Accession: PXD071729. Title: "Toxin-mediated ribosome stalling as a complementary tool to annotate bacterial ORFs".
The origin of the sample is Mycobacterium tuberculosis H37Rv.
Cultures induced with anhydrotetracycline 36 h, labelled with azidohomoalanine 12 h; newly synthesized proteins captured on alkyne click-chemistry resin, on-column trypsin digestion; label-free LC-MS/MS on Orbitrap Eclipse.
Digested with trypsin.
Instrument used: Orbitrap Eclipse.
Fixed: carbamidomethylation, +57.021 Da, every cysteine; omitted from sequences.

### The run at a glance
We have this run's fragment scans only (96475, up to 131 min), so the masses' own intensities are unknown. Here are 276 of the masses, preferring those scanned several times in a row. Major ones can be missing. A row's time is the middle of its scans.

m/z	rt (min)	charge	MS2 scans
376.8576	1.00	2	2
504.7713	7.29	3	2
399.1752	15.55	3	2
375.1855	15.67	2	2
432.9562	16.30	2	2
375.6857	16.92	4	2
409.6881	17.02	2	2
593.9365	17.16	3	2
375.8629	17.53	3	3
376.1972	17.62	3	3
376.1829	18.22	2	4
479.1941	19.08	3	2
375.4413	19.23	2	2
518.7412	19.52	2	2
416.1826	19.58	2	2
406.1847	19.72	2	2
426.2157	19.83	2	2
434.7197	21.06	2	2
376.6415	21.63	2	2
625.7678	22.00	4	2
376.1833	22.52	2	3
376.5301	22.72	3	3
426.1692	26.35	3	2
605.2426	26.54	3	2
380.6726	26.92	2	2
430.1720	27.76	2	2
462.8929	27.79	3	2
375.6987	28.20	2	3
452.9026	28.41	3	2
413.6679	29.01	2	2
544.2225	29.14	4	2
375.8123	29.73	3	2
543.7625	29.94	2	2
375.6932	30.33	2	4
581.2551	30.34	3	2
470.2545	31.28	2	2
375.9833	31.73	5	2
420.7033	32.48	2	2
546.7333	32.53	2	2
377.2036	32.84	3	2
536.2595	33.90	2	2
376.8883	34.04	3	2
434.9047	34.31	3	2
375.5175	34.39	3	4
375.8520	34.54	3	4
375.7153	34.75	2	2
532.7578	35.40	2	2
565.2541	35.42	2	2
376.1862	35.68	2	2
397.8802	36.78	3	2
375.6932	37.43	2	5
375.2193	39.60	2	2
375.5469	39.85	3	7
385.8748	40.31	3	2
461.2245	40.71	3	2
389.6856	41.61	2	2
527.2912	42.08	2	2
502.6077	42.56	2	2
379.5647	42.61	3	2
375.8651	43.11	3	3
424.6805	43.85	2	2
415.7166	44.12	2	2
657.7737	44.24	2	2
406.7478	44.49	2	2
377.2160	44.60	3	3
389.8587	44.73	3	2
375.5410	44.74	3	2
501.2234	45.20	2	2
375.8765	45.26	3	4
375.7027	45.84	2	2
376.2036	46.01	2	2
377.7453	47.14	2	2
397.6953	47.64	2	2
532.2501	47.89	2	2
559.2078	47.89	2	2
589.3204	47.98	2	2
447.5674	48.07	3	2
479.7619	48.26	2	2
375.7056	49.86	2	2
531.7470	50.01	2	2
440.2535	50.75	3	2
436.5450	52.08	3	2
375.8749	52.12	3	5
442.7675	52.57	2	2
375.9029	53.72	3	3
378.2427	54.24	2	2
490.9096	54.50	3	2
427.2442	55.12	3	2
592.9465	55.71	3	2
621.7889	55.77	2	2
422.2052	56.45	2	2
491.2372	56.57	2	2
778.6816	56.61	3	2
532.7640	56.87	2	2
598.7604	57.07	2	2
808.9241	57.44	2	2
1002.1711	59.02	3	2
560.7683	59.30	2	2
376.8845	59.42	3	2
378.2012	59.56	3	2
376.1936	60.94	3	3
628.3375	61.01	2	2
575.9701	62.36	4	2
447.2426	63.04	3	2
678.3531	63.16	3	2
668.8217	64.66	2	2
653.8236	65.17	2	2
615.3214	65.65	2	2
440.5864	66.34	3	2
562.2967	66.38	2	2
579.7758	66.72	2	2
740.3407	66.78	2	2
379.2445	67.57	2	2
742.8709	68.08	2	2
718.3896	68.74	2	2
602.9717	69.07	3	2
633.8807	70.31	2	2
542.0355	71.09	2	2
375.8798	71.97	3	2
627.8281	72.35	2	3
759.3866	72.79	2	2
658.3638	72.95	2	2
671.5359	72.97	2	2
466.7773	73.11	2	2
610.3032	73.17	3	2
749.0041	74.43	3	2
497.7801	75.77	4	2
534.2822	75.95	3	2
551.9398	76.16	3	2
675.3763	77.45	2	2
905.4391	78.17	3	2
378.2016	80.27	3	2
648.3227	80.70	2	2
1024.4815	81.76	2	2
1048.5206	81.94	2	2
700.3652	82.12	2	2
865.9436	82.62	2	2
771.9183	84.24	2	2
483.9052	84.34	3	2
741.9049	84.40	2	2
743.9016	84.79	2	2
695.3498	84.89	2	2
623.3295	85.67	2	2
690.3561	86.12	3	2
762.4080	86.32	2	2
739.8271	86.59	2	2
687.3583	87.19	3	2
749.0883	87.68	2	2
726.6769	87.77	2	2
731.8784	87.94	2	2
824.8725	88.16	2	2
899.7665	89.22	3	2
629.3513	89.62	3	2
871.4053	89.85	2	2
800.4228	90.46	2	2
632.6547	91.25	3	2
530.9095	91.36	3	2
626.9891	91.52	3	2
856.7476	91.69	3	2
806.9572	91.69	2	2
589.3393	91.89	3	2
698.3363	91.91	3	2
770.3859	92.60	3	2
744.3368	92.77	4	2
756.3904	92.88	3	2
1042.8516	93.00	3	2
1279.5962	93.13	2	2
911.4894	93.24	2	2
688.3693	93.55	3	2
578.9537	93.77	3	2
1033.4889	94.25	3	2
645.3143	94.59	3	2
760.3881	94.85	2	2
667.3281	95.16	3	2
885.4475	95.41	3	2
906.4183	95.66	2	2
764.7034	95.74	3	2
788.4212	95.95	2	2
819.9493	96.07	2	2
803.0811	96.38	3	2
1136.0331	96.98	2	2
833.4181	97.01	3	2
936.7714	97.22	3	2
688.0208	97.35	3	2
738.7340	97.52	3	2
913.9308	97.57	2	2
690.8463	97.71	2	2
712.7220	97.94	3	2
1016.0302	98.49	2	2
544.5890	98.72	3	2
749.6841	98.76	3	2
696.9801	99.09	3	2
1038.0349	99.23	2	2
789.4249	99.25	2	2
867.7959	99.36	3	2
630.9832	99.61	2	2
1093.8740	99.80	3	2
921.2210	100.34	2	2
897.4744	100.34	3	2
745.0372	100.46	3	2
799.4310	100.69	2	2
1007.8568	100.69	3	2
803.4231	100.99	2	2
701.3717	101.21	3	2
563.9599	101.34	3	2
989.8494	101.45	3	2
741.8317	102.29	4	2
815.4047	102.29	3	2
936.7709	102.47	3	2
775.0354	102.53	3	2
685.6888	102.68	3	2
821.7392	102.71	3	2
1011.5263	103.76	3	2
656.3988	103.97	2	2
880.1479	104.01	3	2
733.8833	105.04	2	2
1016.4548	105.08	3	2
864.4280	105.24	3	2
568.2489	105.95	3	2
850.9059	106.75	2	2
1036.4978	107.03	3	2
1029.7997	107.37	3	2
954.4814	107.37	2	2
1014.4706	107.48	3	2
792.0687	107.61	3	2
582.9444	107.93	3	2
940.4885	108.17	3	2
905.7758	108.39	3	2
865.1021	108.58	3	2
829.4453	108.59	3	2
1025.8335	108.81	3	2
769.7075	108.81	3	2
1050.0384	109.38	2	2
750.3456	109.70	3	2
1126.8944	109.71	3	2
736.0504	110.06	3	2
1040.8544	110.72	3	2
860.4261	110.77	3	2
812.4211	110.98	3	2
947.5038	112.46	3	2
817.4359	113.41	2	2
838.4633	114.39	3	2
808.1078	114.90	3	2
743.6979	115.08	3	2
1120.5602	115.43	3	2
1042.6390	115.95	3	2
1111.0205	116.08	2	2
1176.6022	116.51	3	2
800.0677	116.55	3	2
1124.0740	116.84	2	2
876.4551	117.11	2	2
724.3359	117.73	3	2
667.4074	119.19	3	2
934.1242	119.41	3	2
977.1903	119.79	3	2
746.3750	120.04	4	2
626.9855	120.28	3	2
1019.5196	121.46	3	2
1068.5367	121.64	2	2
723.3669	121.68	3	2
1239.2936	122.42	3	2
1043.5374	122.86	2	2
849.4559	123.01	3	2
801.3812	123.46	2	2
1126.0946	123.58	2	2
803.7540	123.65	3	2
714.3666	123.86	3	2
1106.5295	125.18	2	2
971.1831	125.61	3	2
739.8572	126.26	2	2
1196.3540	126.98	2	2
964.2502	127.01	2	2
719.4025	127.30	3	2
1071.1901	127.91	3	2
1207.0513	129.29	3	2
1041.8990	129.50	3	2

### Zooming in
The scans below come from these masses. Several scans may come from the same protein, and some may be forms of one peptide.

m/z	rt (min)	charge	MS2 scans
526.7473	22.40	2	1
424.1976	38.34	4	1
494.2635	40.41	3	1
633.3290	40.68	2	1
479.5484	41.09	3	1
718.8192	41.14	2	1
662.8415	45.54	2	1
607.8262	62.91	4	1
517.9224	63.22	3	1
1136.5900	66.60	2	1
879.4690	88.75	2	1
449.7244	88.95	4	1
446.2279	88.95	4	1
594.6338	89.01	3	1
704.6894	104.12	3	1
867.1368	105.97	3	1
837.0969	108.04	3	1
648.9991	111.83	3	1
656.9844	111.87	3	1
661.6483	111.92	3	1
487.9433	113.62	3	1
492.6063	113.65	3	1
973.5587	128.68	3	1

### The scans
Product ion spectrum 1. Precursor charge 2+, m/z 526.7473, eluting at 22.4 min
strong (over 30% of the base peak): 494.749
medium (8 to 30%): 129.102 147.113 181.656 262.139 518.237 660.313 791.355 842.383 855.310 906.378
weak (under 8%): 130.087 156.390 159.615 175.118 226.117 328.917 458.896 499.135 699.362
Ranking:
1. RAM[Oxidation]EVGMDK (prob. 0.85)
Protein: Chaperonin GroEL 1 (groEL1, P9WPE9)
Peak annotations: 494.75 -> prec-CH4SO²⁺, 842.38 -> b8-CH4SO, 129.10 -> y1-H2O, 262.14 -> y2, 906.38 -> b8, 147.11 -> y1, 660.31 -> b6, 791.36 -> b7, 518.24 -> prec-NH3²⁺, 130.09 -> y1-NH3

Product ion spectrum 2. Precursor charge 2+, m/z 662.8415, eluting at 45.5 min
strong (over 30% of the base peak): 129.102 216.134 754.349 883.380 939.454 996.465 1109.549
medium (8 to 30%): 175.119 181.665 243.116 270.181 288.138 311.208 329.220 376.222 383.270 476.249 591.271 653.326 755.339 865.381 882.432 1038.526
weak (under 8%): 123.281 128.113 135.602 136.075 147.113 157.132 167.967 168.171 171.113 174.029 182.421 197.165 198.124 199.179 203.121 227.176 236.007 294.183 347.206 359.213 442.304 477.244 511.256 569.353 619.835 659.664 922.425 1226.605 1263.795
Ranking:
1. SKLIEYDETAR (prob. 0.99)
Protein: Chaperonin GroEL 1 (groEL1, P9WPE9)
Peak annotations: 1109.55 -> y9, 996.47 -> y8, 883.38 -> y7, 754.35 -> y6, 216.13 -> b2, 311.21 -> b3-H2O, 329.22 -> b3, 476.25 -> y4, 175.12 -> y1, 591.27 -> y5, 865.38 -> y7-H2O, 198.12 -> b2-H2O, 442.30 -> b4, 347.21 -> y3, 136.08 -> Imm-Y, 227.18 -> int(LI), 199.18 -> int(LI-CO)
Likely interfering peptide: VGMVGQTNYSAAK, charge 2, m/z 663.33; its peaks: 147.11 -> y1, 288.14 -> b3, 376.22 -> y4, 653.33 -> y6, 882.43 -> y8, 939.45 -> y9, 1038.53 -> y10

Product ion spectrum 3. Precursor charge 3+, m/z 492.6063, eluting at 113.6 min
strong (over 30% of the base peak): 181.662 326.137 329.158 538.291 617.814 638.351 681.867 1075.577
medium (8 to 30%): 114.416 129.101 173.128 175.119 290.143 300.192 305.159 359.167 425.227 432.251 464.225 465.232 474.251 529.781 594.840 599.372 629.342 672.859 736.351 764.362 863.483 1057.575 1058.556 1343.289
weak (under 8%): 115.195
Ranking: no peptide assigned

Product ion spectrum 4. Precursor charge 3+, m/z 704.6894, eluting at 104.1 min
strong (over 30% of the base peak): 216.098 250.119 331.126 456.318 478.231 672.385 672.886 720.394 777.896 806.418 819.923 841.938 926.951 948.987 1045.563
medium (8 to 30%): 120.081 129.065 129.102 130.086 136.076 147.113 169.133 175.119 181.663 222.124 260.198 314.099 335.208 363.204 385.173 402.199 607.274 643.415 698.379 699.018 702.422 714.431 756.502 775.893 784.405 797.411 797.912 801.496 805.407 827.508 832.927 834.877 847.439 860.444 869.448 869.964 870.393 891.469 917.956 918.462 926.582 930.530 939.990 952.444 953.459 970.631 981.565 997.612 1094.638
Ranking:
1. TNDVAGDGTTTATILAQALIK with a calcium ion in place of two protons (+37.947 Da); the site is not settled (prob. 0.90)
Protein: Chaperonin GroEL 1 (groEL1, P9WPE9)
Peak annotations: 841.94 -> y17²⁺, 331.13 -> b3, 806.42 -> y16²⁺, 948.99 -> y19²⁺, 216.10 -> b2, 260.20 -> y2, 832.93 -> y17-H2O²⁺, 797.91 -> y16-NH3²⁺, 147.11 -> y1, 891.47 -> y18²⁺, 797.41 -> y16-H2O²⁺, 699.02 -> prec-NH3³⁺, 129.10 -> y1-H2O, 756.50 -> y7, 314.10 -> b3-NH3, 643.42 -> y6, 970.63 -> y9, 130.09 -> y1-NH3

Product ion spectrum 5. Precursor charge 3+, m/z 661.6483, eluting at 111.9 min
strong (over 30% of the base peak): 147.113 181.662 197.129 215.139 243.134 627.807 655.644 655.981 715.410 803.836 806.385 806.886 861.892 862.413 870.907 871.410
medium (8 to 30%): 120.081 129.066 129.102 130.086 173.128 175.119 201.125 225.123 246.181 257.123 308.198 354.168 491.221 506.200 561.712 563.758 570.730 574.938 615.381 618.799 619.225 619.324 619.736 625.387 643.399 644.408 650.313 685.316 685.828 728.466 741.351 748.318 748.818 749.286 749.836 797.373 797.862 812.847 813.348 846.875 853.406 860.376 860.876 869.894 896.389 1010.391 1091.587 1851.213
Ranking:
1. EIELEDPFEDLGAQLVK with a calcium ion in place of two protons (+37.947 Da); the site is not settled (prob. 0.90)
Protein: Chaperonin GroEL 1 (groEL1, P9WPE9)
Peak annotations: 215.14 -> a2, 627.81 -> y11²⁺, 655.98 -> prec-NH3³⁺, 655.64 -> prec-H2O³⁺, 871.41 -> y15²⁺ 13C, 806.89 -> y14²⁺ 13C, 806.39 -> y14²⁺, 870.91 -> y15²⁺, 147.11 -> y1, 861.89 -> y15-H2O²⁺, 243.13 -> b2, 615.38 -> y6, 130.09 -> y1-NH3, 354.17 -> b3-H2O, 618.80 -> y11-H2O²⁺, 749.84 -> y13²⁺, 120.08 -> Imm-F, 685.32 -> y12²⁺, 129.10 -> y1-H2O, 308.20 -> y6²⁺, 797.86 -> y14-NH3²⁺, 728.47 -> y7, 129.07 -> int(GA), 225.12 -> b2-H2O, 257.12 -> int(GAQ), 797.37 -> y14-H2O²⁺, 246.18 -> y2

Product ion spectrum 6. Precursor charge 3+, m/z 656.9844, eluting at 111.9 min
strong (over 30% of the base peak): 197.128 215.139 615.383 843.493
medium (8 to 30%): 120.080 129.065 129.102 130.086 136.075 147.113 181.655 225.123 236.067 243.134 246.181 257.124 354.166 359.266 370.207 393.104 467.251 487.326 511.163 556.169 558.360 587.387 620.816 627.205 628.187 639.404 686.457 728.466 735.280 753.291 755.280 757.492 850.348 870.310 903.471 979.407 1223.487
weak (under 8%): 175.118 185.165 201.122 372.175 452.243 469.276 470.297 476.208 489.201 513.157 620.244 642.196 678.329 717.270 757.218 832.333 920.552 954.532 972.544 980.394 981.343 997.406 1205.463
Relative to scan 5, the neutral mass is about 13.99 Da lighter. The peaks in common include that scan's b2, y1, y2, y6 and y7. Shifted by that mass, divided by the ion's charge: scan 5's y12²⁺ to 678.33.
Ranking:
1. EIELEDPFEDLGAQLVK and an aluminium ion in place of three protons (+23.958 Da), position not fixed by the fragments (prob. 0.90)
Protein: Chaperonin GroEL 1 (groEL1, P9WPE9)
Peak annotations: 615.38 -> y6, 215.14 -> a2, 843.49 -> y8, 354.17 -> b3-H2O, 246.18 -> y2, 147.11 -> y1, 225.12 -> b2-H2O, 120.08 -> Imm-F, 735.28 -> b6-H2O, 370.21 -> int(LGAQ), 243.13 -> b2, 753.29 -> b6, 728.47 -> y7, 359.27 -> y3, 558.36 -> y5, 130.09 -> y1-NH3, 979.41 -> b8-H2O, 487.33 -> y4, 1223.49 -> b10-H2O, 511.16 -> int(ELED[Cation:Al]), 850.35 -> b7, 129.07 -> int(GA), 129.10 -> y1-H2O, 257.12 -> int(GAQ), 467.25 -> b4-H2O, 470.30 -> y4-NH3, 489.20 -> int(PFED), 832.33 -> b7-H2O, 997.41 -> b8, 972.54 -> y9, 954.53 -> y9-H2O, 513.16 -> int(ED[Cation:Al]PF), 372.18 -> b3, 678.33 -> y12²⁺

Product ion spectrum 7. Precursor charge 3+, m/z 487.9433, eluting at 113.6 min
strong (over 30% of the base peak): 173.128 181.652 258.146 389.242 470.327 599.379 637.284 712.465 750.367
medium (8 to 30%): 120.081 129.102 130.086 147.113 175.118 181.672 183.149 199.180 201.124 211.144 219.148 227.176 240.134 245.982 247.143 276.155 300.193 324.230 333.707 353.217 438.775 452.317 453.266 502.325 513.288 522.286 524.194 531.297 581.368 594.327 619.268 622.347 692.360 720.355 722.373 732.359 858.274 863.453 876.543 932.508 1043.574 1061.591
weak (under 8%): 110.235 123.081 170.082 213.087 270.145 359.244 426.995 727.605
Ranking:
1. ISSLPDLLPLLEK with an aluminium ion in place of three protons (+23.958 Da) (unlocalised) (prob. 0.90)
Protein: Chaperonin GroEL 1 (groEL1, P9WPE9)
Peak annotations: 599.38 -> y5, 750.37 -> b7, 389.24 -> y3, 712.47 -> y6, 637.28 -> b6, 258.15 -> y2-H2O, 173.13 -> a2, 276.16 -> y2, 199.18 -> int(LL-CO), 502.33 -> y4, 211.14 -> int(LP), 531.30 -> y9²⁺, 183.15 -> int(LP-CO), 147.11 -> y1, 522.29 -> y9-H2O²⁺, 300.19 -> y5²⁺, 129.10 -> y1-H2O, 722.37 -> a7, 130.09 -> y1-NH3, 201.12 -> b2, 1043.57 -> y9-H2O, 863.45 -> b8, 324.23 -> int(LLP), 227.18 -> int(LL), 1061.59 -> y9, 622.35 -> y11-H2O²⁺, 619.27 -> b6-H2O, 732.36 -> b7-H2O, 581.37 -> y5-H2O, 270.15 -> b3-H2O

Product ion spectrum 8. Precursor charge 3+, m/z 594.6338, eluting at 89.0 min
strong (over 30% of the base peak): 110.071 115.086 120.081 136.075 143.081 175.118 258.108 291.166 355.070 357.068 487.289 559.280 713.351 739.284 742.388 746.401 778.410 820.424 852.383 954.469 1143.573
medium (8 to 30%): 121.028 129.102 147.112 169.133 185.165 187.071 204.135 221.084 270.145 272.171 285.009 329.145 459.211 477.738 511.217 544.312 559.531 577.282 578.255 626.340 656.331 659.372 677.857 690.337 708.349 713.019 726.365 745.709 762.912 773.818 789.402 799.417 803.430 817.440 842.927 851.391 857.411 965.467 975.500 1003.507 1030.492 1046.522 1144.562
Ranking:
1. AADAVSEALLASATPVSGK with an aluminium ion in place of three protons (+23.958 Da); the site is not settled (prob. 0.90)
Protein: Chaperonin GroEL 1 (groEL1, P9WPE9)
Peak annotations: 487.29 -> y5, 258.11 -> b3, 115.09 -> a2, 739.28 -> b8, 291.17 -> y3, 143.08 -> b2, 746.40 -> y8, 817.44 -> y9, 329.15 -> b4, 270.15 -> int(ATP), 147.11 -> y1, 129.10 -> y1-H2O, 659.37 -> y7, 204.14 -> y2

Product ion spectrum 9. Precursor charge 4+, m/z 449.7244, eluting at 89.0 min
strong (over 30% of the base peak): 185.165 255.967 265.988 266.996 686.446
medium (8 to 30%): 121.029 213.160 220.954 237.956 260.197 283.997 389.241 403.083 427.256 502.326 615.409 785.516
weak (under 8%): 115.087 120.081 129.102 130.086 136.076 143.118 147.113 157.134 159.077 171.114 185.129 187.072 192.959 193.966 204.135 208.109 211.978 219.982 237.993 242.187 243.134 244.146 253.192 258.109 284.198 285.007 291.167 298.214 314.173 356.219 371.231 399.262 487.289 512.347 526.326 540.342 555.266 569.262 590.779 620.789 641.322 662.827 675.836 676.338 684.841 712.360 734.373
Ranking:
1. AADAVSEALLASATPVSGK with a calcium ion in place of two protons (+37.947 Da); the site is not settled (prob. 0.40)
Protein: Chaperonin GroEL 1 (groEL1, P9WPE9), if the peptide is right
Peak annotations: 129.10 -> y1-H2O, 291.17 -> y3, 147.11 -> y1, 684.84 -> y14²⁺, 487.29 -> y5, 734.37 -> y15²⁺, 130.09 -> y1-NH3, 115.09 -> a2, 258.11 -> b3, 676.34 -> y14-H2O²⁺ 13C, 244.15 -> y5²⁺, 675.84 -> y14-H2O²⁺, 641.32 -> y13²⁺, 204.14 -> y2

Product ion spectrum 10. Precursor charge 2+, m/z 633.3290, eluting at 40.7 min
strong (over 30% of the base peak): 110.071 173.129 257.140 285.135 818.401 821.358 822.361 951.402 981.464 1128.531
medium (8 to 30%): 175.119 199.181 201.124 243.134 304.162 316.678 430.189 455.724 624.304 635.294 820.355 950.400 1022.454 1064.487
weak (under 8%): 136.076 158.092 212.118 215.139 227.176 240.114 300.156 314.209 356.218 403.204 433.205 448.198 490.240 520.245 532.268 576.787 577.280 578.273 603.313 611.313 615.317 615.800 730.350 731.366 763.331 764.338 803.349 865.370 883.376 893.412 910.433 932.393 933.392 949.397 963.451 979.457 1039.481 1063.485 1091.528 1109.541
Ranking:
1. LIEYDETARR (prob. 0.90)
Protein: Chaperonin GroEL 1 (groEL1, P9WPE9)
Peak annotations: 199.18 -> a2, 175.12 -> y1, 316.68 -> y5²⁺, 1022.45 -> y8-NH3, 455.72 -> y7²⁺, 227.18 -> b2, 576.79 -> y9²⁺, 520.25 -> y8²⁺, 893.41 -> y7-NH3, 1039.48 -> y8, 1091.53 -> b9, 730.35 -> y6-NH3, 615.32 -> y5-NH3, 356.22 -> b3, 910.43 -> y7, 136.08 -> Imm-Y, 158.09 -> y1-NH3
Likely interfering peptide: HFYSQAVEER, charge 2, m/z 633.30; its peaks: 285.14 -> b2, 304.16 -> y2, 433.21 -> y3, 448.20 -> b3, 603.31 -> y5, 731.37 -> y6, 818.40 -> y7, 981.46 -> y8, 1128.53 -> y9

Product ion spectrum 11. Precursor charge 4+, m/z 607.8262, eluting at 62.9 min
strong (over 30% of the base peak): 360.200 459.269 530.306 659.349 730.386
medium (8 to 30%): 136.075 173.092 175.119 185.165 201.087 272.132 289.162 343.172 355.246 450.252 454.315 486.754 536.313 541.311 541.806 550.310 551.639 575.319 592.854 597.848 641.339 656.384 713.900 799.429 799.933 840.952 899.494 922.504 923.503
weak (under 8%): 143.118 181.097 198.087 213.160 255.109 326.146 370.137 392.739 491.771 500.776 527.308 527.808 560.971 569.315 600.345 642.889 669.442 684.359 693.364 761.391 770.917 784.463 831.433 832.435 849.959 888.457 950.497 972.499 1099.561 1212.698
Ranking:
1. RVVVSKDDTVIVDGGGTAEAVANR (prob. 0.99)
Protein: Chaperonin GroEL 1 (groEL1, P9WPE9)
Peak annotations: 530.31 -> y5, 659.35 -> y6, 459.27 -> y4, 360.20 -> y3, 730.39 -> y7, 454.32 -> b4, 840.95 -> b17-H2O²⁺, 550.31 -> b10²⁺, 713.90 -> b13²⁺, 175.12 -> y1, 201.09 -> int(AE), 289.16 -> y2, 355.25 -> b3, 656.38 -> b12²⁺, 450.25 -> b8²⁺, 597.85 -> b11-H2O²⁺, 899.49 -> b8, 641.34 -> y6-H2O, 799.93 -> b16²⁺ 13C, 173.09 -> int(TA), 799.43 -> b16²⁺, 343.17 -> y3-NH3, 185.17 -> int(VI-CO), 491.77 -> b9-H2O²⁺, 849.96 -> b17²⁺, 669.44 -> b6, 784.46 -> b7, 1212.70 -> b11, 831.43 -> y8, 770.92 -> b15²⁺, 888.46 -> y9, 213.16 -> int(VI), 500.78 -> b9²⁺, 392.74 -> b7²⁺

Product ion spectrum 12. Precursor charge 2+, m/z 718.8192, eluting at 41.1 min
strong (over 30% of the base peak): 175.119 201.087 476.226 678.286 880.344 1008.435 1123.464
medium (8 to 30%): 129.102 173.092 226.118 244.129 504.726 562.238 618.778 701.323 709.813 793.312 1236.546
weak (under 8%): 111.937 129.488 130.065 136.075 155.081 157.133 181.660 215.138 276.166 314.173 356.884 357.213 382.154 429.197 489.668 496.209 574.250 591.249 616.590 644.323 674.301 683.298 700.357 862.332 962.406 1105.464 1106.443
Ranking:
1. AEIDKSDSDWDR (prob. 0.99)
Protein: Chaperonin GroEL 1 (groEL1, P9WPE9)
Peak annotations: 880.34 -> y7, 1123.46 -> y9, 201.09 -> b2, 476.23 -> y3, 1008.44 -> y8, 678.29 -> y5, 175.12 -> y1, 793.31 -> y6, 173.09 -> a2, 618.78 -> y10²⁺, 504.73 -> y8²⁺, 562.24 -> y9²⁺, 1236.55 -> y10, 244.13 -> int(DK), 709.81 -> prec-H2O²⁺, 862.33 -> y7-H2O, 1106.44 -> y9-NH3, 314.17 -> b3, 429.20 -> b4, 683.30 -> y11²⁺, 496.21 -> y8-NH3²⁺, 644.32 -> b6, 574.25 -> b10²⁺, 357.21 -> int(IDK), 674.30 -> y11-H2O²⁺, 591.25 -> y4, 1105.46 -> y9-H2O

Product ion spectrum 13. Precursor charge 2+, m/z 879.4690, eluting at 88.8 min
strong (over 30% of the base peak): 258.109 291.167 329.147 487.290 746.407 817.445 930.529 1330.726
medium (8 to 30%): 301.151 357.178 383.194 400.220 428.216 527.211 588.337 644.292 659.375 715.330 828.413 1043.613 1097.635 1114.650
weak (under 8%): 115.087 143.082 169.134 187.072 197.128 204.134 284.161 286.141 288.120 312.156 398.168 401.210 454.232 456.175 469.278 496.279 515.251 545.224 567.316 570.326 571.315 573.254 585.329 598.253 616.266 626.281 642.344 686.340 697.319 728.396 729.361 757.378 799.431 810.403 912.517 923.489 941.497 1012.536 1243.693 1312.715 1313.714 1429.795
Against scan 8, the neutral mass is about 23.96 Da lighter. Recurring here: scan 8's b3, b4, y2, y3, y5, y7, y8 and y9. Shifted by that mass: scan 8's b8 to 715.33.
Ranking:
1. AADAVSEALLASATPVSGK (prob. 0.99)
Protein: Chaperonin GroEL 1 (groEL1, P9WPE9)
Peak annotations: 487.29 -> y5, 817.45 -> y9, 746.41 -> y8, 930.53 -> y10, 329.15 -> b4, 258.11 -> b3, 291.17 -> y3, 1330.73 -> y14, 588.34 -> y6, 1043.61 -> y11, 1114.65 -> y12, 715.33 -> b8, 659.38 -> y7, 428.22 -> b5, 828.41 -> b9, 357.18 -> int(ADAV), 400.22 -> y9-H2O²⁺, 301.15 -> a4, 644.29 -> b7, 1243.69 -> y13, 697.32 -> b8-H2O, 799.43 -> y9-H2O, 469.28 -> y5-H2O, 204.13 -> y2, 288.12 -> int(SEA), 941.50 -> b10, 810.40 -> b9-H2O, 626.28 -> b7-H2O, 284.16 -> int(PVS), 286.14 -> int(DAV), 197.13 -> int(PV), 1313.71 -> y14-H2O 13C, 728.40 -> y8-H2O, 143.08 -> b2, 1312.72 -> y14-H2O, 515.25 -> b6, 912.52 -> y10-H2O, 570.33 -> y6-H2O, 1429.80 -> y15, 187.07 -> int(AD), 571.32 -> y6-NH3, 169.13 -> int(PV-CO), 115.09 -> a2, 1012.54 -> b11, 923.49 -> b10-H2O, 642.34 -> y7-NH3

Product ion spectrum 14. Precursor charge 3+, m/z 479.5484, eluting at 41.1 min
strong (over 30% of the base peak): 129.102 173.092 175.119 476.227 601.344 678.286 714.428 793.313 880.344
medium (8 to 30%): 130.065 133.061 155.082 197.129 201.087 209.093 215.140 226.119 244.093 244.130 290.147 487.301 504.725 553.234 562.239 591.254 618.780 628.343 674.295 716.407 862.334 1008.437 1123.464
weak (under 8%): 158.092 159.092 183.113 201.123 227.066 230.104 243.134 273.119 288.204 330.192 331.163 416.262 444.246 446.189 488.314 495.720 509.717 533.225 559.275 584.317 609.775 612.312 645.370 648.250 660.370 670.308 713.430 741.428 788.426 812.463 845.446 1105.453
The same neutral mass as scan 12, in a different charge state and at about the same time. Recurring here: that scan's y5, y6, y7, y8, y8²⁺, y9, y9²⁺ and y10²⁺.
Ranking:
1. AEIDKSDSDWDR (prob. 0.99)
Protein: Chaperonin GroEL 1 (groEL1, P9WPE9)
Peak annotations: 880.34 -> y7, 173.09 -> a2, 476.23 -> y3, 175.12 -> y1, 678.29 -> y5, 793.31 -> y6, 504.73 -> y8²⁺, 562.24 -> y9²⁺, 201.09 -> b2, 1123.46 -> y9, 244.13 -> int(DK), 1008.44 -> y8, 591.25 -> y4, 862.33 -> y7-H2O, 215.14 -> int(EI-CO), 618.78 -> y10²⁺, 674.30 -> y11-H2O²⁺, 290.15 -> y2, 553.23 -> y9-H2O²⁺, 159.09 -> Imm-W, 495.72 -> y8-H2O²⁺, 230.10 -> y3-NH3²⁺, 331.16 -> int(DKS), 158.09 -> y1-NH3, 243.13 -> int(EI), 273.12 -> y2-NH3, 446.19 -> int(DKSD), 1105.45 -> y9-H2O, 444.25 -> int(IDKS), 609.78 -> y10-H2O²⁺
Likely interfering peptide: DQINAQLR, charge 2, m/z 479.26; its peaks: 244.09 -> b2, 288.20 -> y2, 416.26 -> y3, 487.30 -> y4, 601.34 -> y5, 714.43 -> y6

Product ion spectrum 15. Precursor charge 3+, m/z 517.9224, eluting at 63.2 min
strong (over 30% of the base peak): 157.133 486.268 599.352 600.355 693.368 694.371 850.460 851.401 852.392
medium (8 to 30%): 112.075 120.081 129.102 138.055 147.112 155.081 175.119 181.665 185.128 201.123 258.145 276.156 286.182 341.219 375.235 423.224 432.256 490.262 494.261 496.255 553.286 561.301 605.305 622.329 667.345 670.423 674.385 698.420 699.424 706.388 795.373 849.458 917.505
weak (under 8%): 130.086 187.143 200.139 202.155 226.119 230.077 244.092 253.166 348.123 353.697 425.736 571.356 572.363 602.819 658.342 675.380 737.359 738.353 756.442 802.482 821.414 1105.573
Ranking:
1. AM[Oxidation]EVGMDKLADTVR (prob. 0.90)
Protein: Chaperonin GroEL 1 (groEL1, P9WPE9)
Peak annotations: 561.30 -> y5, 674.39 -> y6, 175.12 -> y1, 553.29 -> y10²⁺, 667.35 -> y12²⁺, 490.26 -> y4, 375.24 -> y3, 917.51 -> y8, 155.08 -> b2-CH4SO, 602.82 -> y11²⁺, 1105.57 -> y10, 658.34 -> y12-H2O²⁺, 348.12 -> b3, 802.48 -> y7
Likely interfering peptide: LRTDLVGGDQAFEK, charge 3, m/z 516.94; its peaks: 147.11 -> y1, 276.16 -> y2, 423.22 -> y3, 486.27 -> b4, 494.26 -> y4, 599.35 -> b5, 698.42 -> b6

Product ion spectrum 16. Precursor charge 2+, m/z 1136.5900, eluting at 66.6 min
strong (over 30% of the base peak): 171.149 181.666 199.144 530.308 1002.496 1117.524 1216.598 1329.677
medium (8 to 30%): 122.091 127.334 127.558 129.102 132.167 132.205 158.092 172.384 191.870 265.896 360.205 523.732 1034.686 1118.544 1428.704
Ranking:
1. VVVSKDDTVIVDGGGTAEAVANR (prob. 0.90)
Protein: Chaperonin GroEL 1 (groEL1, P9WPE9)
Peak annotations: 1002.50 -> y11, 1329.68 -> y14, 1216.60 -> y13, 1117.52 -> y12, 171.15 -> a2, 199.14 -> b2, 530.31 -> y5, 158.09 -> y1-NH3

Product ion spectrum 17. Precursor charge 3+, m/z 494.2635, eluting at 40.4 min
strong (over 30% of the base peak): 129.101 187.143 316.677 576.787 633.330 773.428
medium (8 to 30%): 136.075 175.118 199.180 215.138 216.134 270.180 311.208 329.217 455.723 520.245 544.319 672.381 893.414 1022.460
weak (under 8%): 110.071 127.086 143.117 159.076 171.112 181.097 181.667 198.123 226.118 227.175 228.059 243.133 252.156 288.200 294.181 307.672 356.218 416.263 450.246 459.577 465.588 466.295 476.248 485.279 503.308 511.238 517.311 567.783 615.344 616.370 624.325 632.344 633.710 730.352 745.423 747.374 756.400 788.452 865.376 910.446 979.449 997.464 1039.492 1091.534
Relative to scan 2, this peptide measures about 156.10 Da heavier. Recurring here: scan 2's b2, b3 and y1. Moved by the same mass: scan 2's y3 to 503.31 (y4 here), y4 to 632.34 (y5 here), y5 to 747.37 (y6 here), y6 to 910.45 (y7 here), y7 to 1039.49 (y8 here).
Ranking:
1. SKLIEYDETARR (prob. 0.99)
Protein: Chaperonin GroEL 1 (groEL1, P9WPE9)
Peak annotations: 633.33 -> y10²⁺, 576.79 -> y9²⁺, 316.68 -> y5²⁺, 520.25 -> y8²⁺, 175.12 -> y1, 455.72 -> y7²⁺, 199.18 -> int(LI-CO), 216.13 -> b2, 311.21 -> b3-H2O, 1022.46 -> y8-NH3, 329.22 -> b3, 893.41 -> y7-NH3, 136.08 -> Imm-Y, 511.24 -> y8-H2O²⁺, 227.18 -> int(LI), 730.35 -> y6-NH3, 632.34 -> y5, 252.16 -> y4²⁺, 1039.49 -> y8, 307.67 -> y5-H2O²⁺, 198.12 -> b2-H2O, 243.13 -> int(IE), 910.45 -> y7, 503.31 -> y4, 356.22 -> int(LIE), 624.33 -> y10-H2O²⁺, 747.37 -> y6, 567.78 -> y9-H2O²⁺
Likely interfering peptide: TLTGAQQLR, charge 2, m/z 494.28; its peaks: 215.14 -> b2, 416.26 -> y3, 544.32 -> y4, 672.38 -> y6, 773.43 -> y7

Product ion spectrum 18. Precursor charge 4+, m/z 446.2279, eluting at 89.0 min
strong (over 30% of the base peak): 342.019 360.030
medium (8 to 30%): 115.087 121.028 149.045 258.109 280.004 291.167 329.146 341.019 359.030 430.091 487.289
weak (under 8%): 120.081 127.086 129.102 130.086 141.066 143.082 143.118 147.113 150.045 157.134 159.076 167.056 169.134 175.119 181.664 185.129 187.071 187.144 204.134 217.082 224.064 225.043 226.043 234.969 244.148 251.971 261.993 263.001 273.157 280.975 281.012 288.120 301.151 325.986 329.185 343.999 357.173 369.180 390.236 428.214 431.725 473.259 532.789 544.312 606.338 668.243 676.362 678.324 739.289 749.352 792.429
Same neutral mass as scan 8, in a different charge state and at about the same time. The peaks in common include that scan's b2, b3, b4, b8, y1, y2, y3 and y5.
Ranking:
1. AADAVSEALLASATPVSGK with an aluminium ion in place of three protons (+23.958 Da) (unlocalised) (prob. 0.90)
Protein: Chaperonin GroEL 1 (groEL1, P9WPE9)
Peak annotations: 291.17 -> y3, 258.11 -> b3, 487.29 -> y5, 115.09 -> a2, 329.15 -> b4, 244.15 -> y5²⁺, 204.13 -> y2, 143.08 -> b2, 428.21 -> b5, 129.10 -> y1-H2O, 301.15 -> a4, 739.29 -> b8, 668.24 -> b7, 390.24 -> y4, 147.11 -> y1, 273.16 -> y3-H2O, 130.09 -> y1-NH3

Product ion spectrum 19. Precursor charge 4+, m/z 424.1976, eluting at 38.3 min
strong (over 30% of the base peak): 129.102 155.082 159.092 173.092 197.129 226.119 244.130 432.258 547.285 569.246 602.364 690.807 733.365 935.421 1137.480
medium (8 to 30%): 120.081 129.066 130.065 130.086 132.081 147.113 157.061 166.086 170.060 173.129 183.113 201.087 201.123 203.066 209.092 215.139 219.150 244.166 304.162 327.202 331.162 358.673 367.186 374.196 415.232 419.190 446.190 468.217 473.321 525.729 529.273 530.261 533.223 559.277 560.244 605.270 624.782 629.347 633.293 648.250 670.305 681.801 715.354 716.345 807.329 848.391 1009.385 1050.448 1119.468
Relative to scan 12, this peptide measures about 257.14 Da heavier. Shared peaks include that scan's b2. Shifted by that mass: scan 12's y1 to 432.26 (y3 here), y3 to 733.37 (y5 here), y4 to 848.39 (y6 here), y5 to 935.42 (y7 here), y6 to 1050.45 (y8 here).
Ranking:
1. AEIDKSDSDWDREK (prob. 0.99)
Protein: Chaperonin GroEL 1 (groEL1, P9WPE9)
Peak annotations: 129.10 -> y1-H2O, 733.37 -> y5, 173.09 -> a2, 547.29 -> y4, 159.09 -> Imm-W, 1137.48 -> y9, 432.26 -> y3, 935.42 -> y7, 569.25 -> y9²⁺, 690.81 -> y11²⁺, 244.13 -> int(DK), 633.29 -> y10²⁺, 367.19 -> y5²⁺, 201.09 -> b2, 1050.45 -> y8, 468.22 -> y7²⁺, 848.39 -> y6, 358.67 -> y5-NH3²⁺, 530.26 -> y4-NH3, 203.07 -> int(SD), 529.27 -> y4-H2O, 130.09 -> y1-NH3, 331.16 -> int(DKS), 716.35 -> y5-NH3, 147.11 -> y1, 1119.47 -> y9-H2O, 446.19 -> int(DKSD), 560.24 -> y9-H2O²⁺, 715.35 -> y5-H2O, 681.80 -> y11-H2O²⁺, 525.73 -> y8²⁺, 415.23 -> y3-NH3, 624.78 -> y10-NH3²⁺

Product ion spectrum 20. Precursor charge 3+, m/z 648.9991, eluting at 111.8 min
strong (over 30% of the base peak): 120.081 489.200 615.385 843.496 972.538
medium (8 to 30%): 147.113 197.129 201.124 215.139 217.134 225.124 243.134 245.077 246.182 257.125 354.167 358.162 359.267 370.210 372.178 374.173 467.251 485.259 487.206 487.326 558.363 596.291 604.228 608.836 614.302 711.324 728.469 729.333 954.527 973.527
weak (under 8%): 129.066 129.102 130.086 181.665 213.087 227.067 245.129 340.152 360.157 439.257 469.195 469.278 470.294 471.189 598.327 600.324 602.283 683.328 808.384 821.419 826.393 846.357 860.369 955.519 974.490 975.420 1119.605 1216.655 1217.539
Compared with scan 6, the neutral mass is about 23.96 Da lighter. The peaks in common include that scan's y2, y3, y4, y5, y6, y7, y8 and y9. Shifted by that mass: that scan's b6 to 729.33, b7 to 826.39.
Ranking:
1. EIELEDPFEDLGAQLVK (prob. 0.99)
Protein: Chaperonin GroEL 1 (groEL1, P9WPE9)
Peak annotations: 615.39 -> y6, 843.50 -> y8, 120.08 -> Imm-F, 972.54 -> y9, 489.20 -> int(EDPF), 215.14 -> a2, 728.47 -> y7, 729.33 -> b6, 354.17 -> b3-H2O, 372.18 -> b3, 243.13 -> b2, 225.12 -> b2-H2O, 558.36 -> y5, 370.21 -> int(LGAQ), 711.32 -> b6-H2O, 374.17 -> int(PFE), 467.25 -> b4-H2O, 147.11 -> y1, 246.18 -> y2, 217.13 -> int(PF-CO), 257.13 -> int(GAQ), 608.84 -> y11²⁺, 614.30 -> b5, 358.16 -> int(LED), 359.27 -> y3, 487.33 -> y4, 954.53 -> y9-H2O, 245.08 -> int(ED), 485.26 -> b4, 487.21 -> int(ELED), 596.29 -> b5-H2O, 130.09 -> y1-NH3, 826.39 -> b7, 1119.61 -> y10, 245.13 -> int(PF), 1216.66 -> y11, 227.07 -> int(ED-H2O), 955.52 -> y9-NH3, 129.07 -> int(GA), 470.29 -> y4-NH3, 600.32 -> y11-NH3²⁺, 360.16 -> int(DPF), 340.15 -> int(LED-H2O), 602.28 -> int(PFEDL), 213.09 -> int(DP), 129.10 -> y1-H2O

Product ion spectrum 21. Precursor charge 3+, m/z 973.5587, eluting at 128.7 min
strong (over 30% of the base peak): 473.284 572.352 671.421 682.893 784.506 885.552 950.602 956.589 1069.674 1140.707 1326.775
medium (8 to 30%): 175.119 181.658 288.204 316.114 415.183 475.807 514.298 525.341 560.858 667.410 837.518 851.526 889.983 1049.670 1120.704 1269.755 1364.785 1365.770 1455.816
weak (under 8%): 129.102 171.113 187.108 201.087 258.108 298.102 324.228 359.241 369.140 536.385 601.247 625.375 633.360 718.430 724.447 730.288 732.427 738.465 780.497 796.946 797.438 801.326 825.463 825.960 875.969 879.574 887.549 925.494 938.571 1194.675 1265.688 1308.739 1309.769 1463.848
Ranking:
1. VAGTGKPLLIVAEDVEGEALATLVVNAIR (prob. 0.99)
Protein: Chaperonin GroEL 1 (groEL1, P9WPE9)
Peak annotations: 956.59 -> y9, 885.55 -> y8, 1069.67 -> y10, 671.42 -> y6, 950.60 -> b10, 1140.71 -> y11, 784.51 -> y7, 1326.78 -> y13, 572.35 -> y5, 682.89 -> b14²⁺, 473.28 -> y4, 1049.67 -> b11, 837.52 -> b9, 525.34 -> b11²⁺, 415.18 -> int(VAED), 1455.82 -> y14, 316.11 -> int(AED), 175.12 -> y1, 1364.79 -> b14, 1269.76 -> y12, 1365.77 -> y27-H2O²⁺, 560.86 -> b12²⁺, 1120.70 -> b12, 889.98 -> b18²⁺, 288.20 -> y2, 475.81 -> b10²⁺, 514.30 -> b6, 359.24 -> y3, 201.09 -> int(AE), 625.38 -> b13²⁺, 938.57 -> y9-H2O, 171.11 -> b2, 258.11 -> int(GEA), 1463.85 -> b15, 732.43 -> b15²⁺, 324.23 -> int(PLL), 925.49 -> b19²⁺, 298.10 -> int(AED-H2O), 825.96 -> b17²⁺ 13C, 796.95 -> b16²⁺, 1194.68 -> y23-NH3²⁺, 825.46 -> b17²⁺

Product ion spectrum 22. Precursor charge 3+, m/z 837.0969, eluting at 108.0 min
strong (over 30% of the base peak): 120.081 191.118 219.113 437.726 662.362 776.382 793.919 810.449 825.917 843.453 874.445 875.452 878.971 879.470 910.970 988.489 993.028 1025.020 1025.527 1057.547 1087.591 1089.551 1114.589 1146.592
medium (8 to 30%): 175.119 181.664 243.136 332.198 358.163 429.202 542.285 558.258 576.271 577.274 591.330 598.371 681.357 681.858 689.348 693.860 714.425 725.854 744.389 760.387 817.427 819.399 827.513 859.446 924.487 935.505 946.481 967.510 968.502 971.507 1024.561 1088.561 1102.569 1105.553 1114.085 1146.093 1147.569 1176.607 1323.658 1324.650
Ranking: none found

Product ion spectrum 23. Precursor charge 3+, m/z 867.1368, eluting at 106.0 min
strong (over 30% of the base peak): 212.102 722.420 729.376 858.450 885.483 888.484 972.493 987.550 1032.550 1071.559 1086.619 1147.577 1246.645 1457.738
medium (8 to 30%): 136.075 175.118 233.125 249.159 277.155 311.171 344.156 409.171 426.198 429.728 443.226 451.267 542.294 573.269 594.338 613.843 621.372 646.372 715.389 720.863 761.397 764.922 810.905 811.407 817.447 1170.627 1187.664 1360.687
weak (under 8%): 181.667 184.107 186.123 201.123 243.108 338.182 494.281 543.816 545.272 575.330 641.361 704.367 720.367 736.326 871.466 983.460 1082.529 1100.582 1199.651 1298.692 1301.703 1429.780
Ranking:
1. KAFLEDLAVVTGGQVVNPDAGMVLR (prob. 0.99)
Protein: Chaperonin GroEL 1 (groEL1, P9WPE9)
Peak annotations: 858.45 -> y8, 972.49 -> y9, 1071.56 -> y10, 212.10 -> int(NP), 987.55 -> b9, 1032.55 -> b21-H2O²⁺, 1086.62 -> b10, 888.48 -> b8, 646.37 -> y6, 426.20 -> int(VNPD), 311.17 -> int(VNP), 344.16 -> int(TGGQ), 1170.63 -> y11, 429.73 -> y8²⁺, 175.12 -> y1, 764.92 -> b15²⁺, 761.40 -> y7, 817.45 -> b7, 613.84 -> b12-H2O²⁺, 1187.66 -> b11, 594.34 -> b11²⁺, 715.39 -> b14²⁺, 243.11 -> int(GGQ), 184.11 -> int(NP-CO), 704.37 -> b6, 1429.78 -> b14, 871.47 -> b17²⁺, 1301.70 -> b13, 575.33 -> y5, 1298.69 -> y12, 201.12 -> int(VT), 494.28 -> b9²⁺, 543.82 -> b10²⁺
Likely interfering peptide: LYPNVDFYTGLIYR, charge 2, m/z 867.45; its peaks: 277.16 -> b2, 338.18 -> y2, 451.27 -> y3, 621.37 -> y5, 722.42 -> y6, 885.48 -> y7, 1147.58 -> y9, 1246.65 -> y10, 1360.69 -> y11, 1457.74 -> y12

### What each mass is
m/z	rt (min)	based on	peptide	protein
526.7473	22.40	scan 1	RAM[Oxidation]EVGMDK	groEL1
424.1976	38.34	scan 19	AEIDKSDSDWDREK	groEL1
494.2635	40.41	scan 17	SKLIEYDETARR	groEL1
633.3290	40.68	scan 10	LIEYDETARR	groEL1
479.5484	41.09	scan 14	AEIDKSDSDWDR	groEL1
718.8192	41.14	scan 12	AEIDKSDSDWDR	groEL1
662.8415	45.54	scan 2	SKLIEYDETAR	groEL1
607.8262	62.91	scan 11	RVVVSKDDTVIVDGGGTAEAVANR	groEL1
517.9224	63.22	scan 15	AM[Oxidation]EVGMDKLADTVR	groEL1
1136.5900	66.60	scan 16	VVVSKDDTVIVDGGGTAEAVANR	groEL1
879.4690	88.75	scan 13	AADAVSEALLASATPVSGK	groEL1
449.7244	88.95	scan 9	AADAVSEALLASATPVSGK + a calcium ion in place of two protons (+37.947 Da) (site open) (only a guess)	groEL1, if the peptide is right
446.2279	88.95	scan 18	AADAVSEALLASATPVSGK + an aluminium ion in place of three protons (+23.958 Da) (site open)	groEL1
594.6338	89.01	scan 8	AADAVSEALLASATPVSGK + an aluminium ion in place of three protons (+23.958 Da) (site open)	groEL1
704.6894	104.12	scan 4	TNDVAGDGTTTATILAQALIK + a calcium ion in place of two protons (+37.947 Da) (site open)	groEL1
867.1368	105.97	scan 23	KAFLEDLAVVTGGQVVNPDAGMVLR	groEL1
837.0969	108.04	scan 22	no label	-
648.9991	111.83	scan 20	EIELEDPFEDLGAQLVK	groEL1
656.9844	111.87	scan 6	EIELEDPFEDLGAQLVK plus an aluminium ion in place of three protons (+23.958 Da), site not determined	groEL1
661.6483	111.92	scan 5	EIELEDPFEDLGAQLVK, carrying a calcium ion in place of two protons (+37.947 Da) at an undetermined site	groEL1
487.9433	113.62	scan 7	ISSLPDLLPLLEK with an aluminium ion in place of three protons (+23.958 Da); the site is not settled	groEL1
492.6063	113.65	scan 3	no label	-
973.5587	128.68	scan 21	VAGTGKPLLIVAEDVEGEALATLVVNAIR	groEL1

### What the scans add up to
- Scans 1, 2, 4, 5, 6, 7, 8, 10, 11, 12, 13, 14, 15, 16, 17, 18, 19, 20, 21 and 23: 15 peptides of Chaperonin GroEL 1 (groEL1, P9WPE9). These scans cover residues 2-27, 58-74, 80-100, 122-140, 225-266, 284-308, 320-343 and 349-362 of its 539 residues. Scan 9 may belong here too.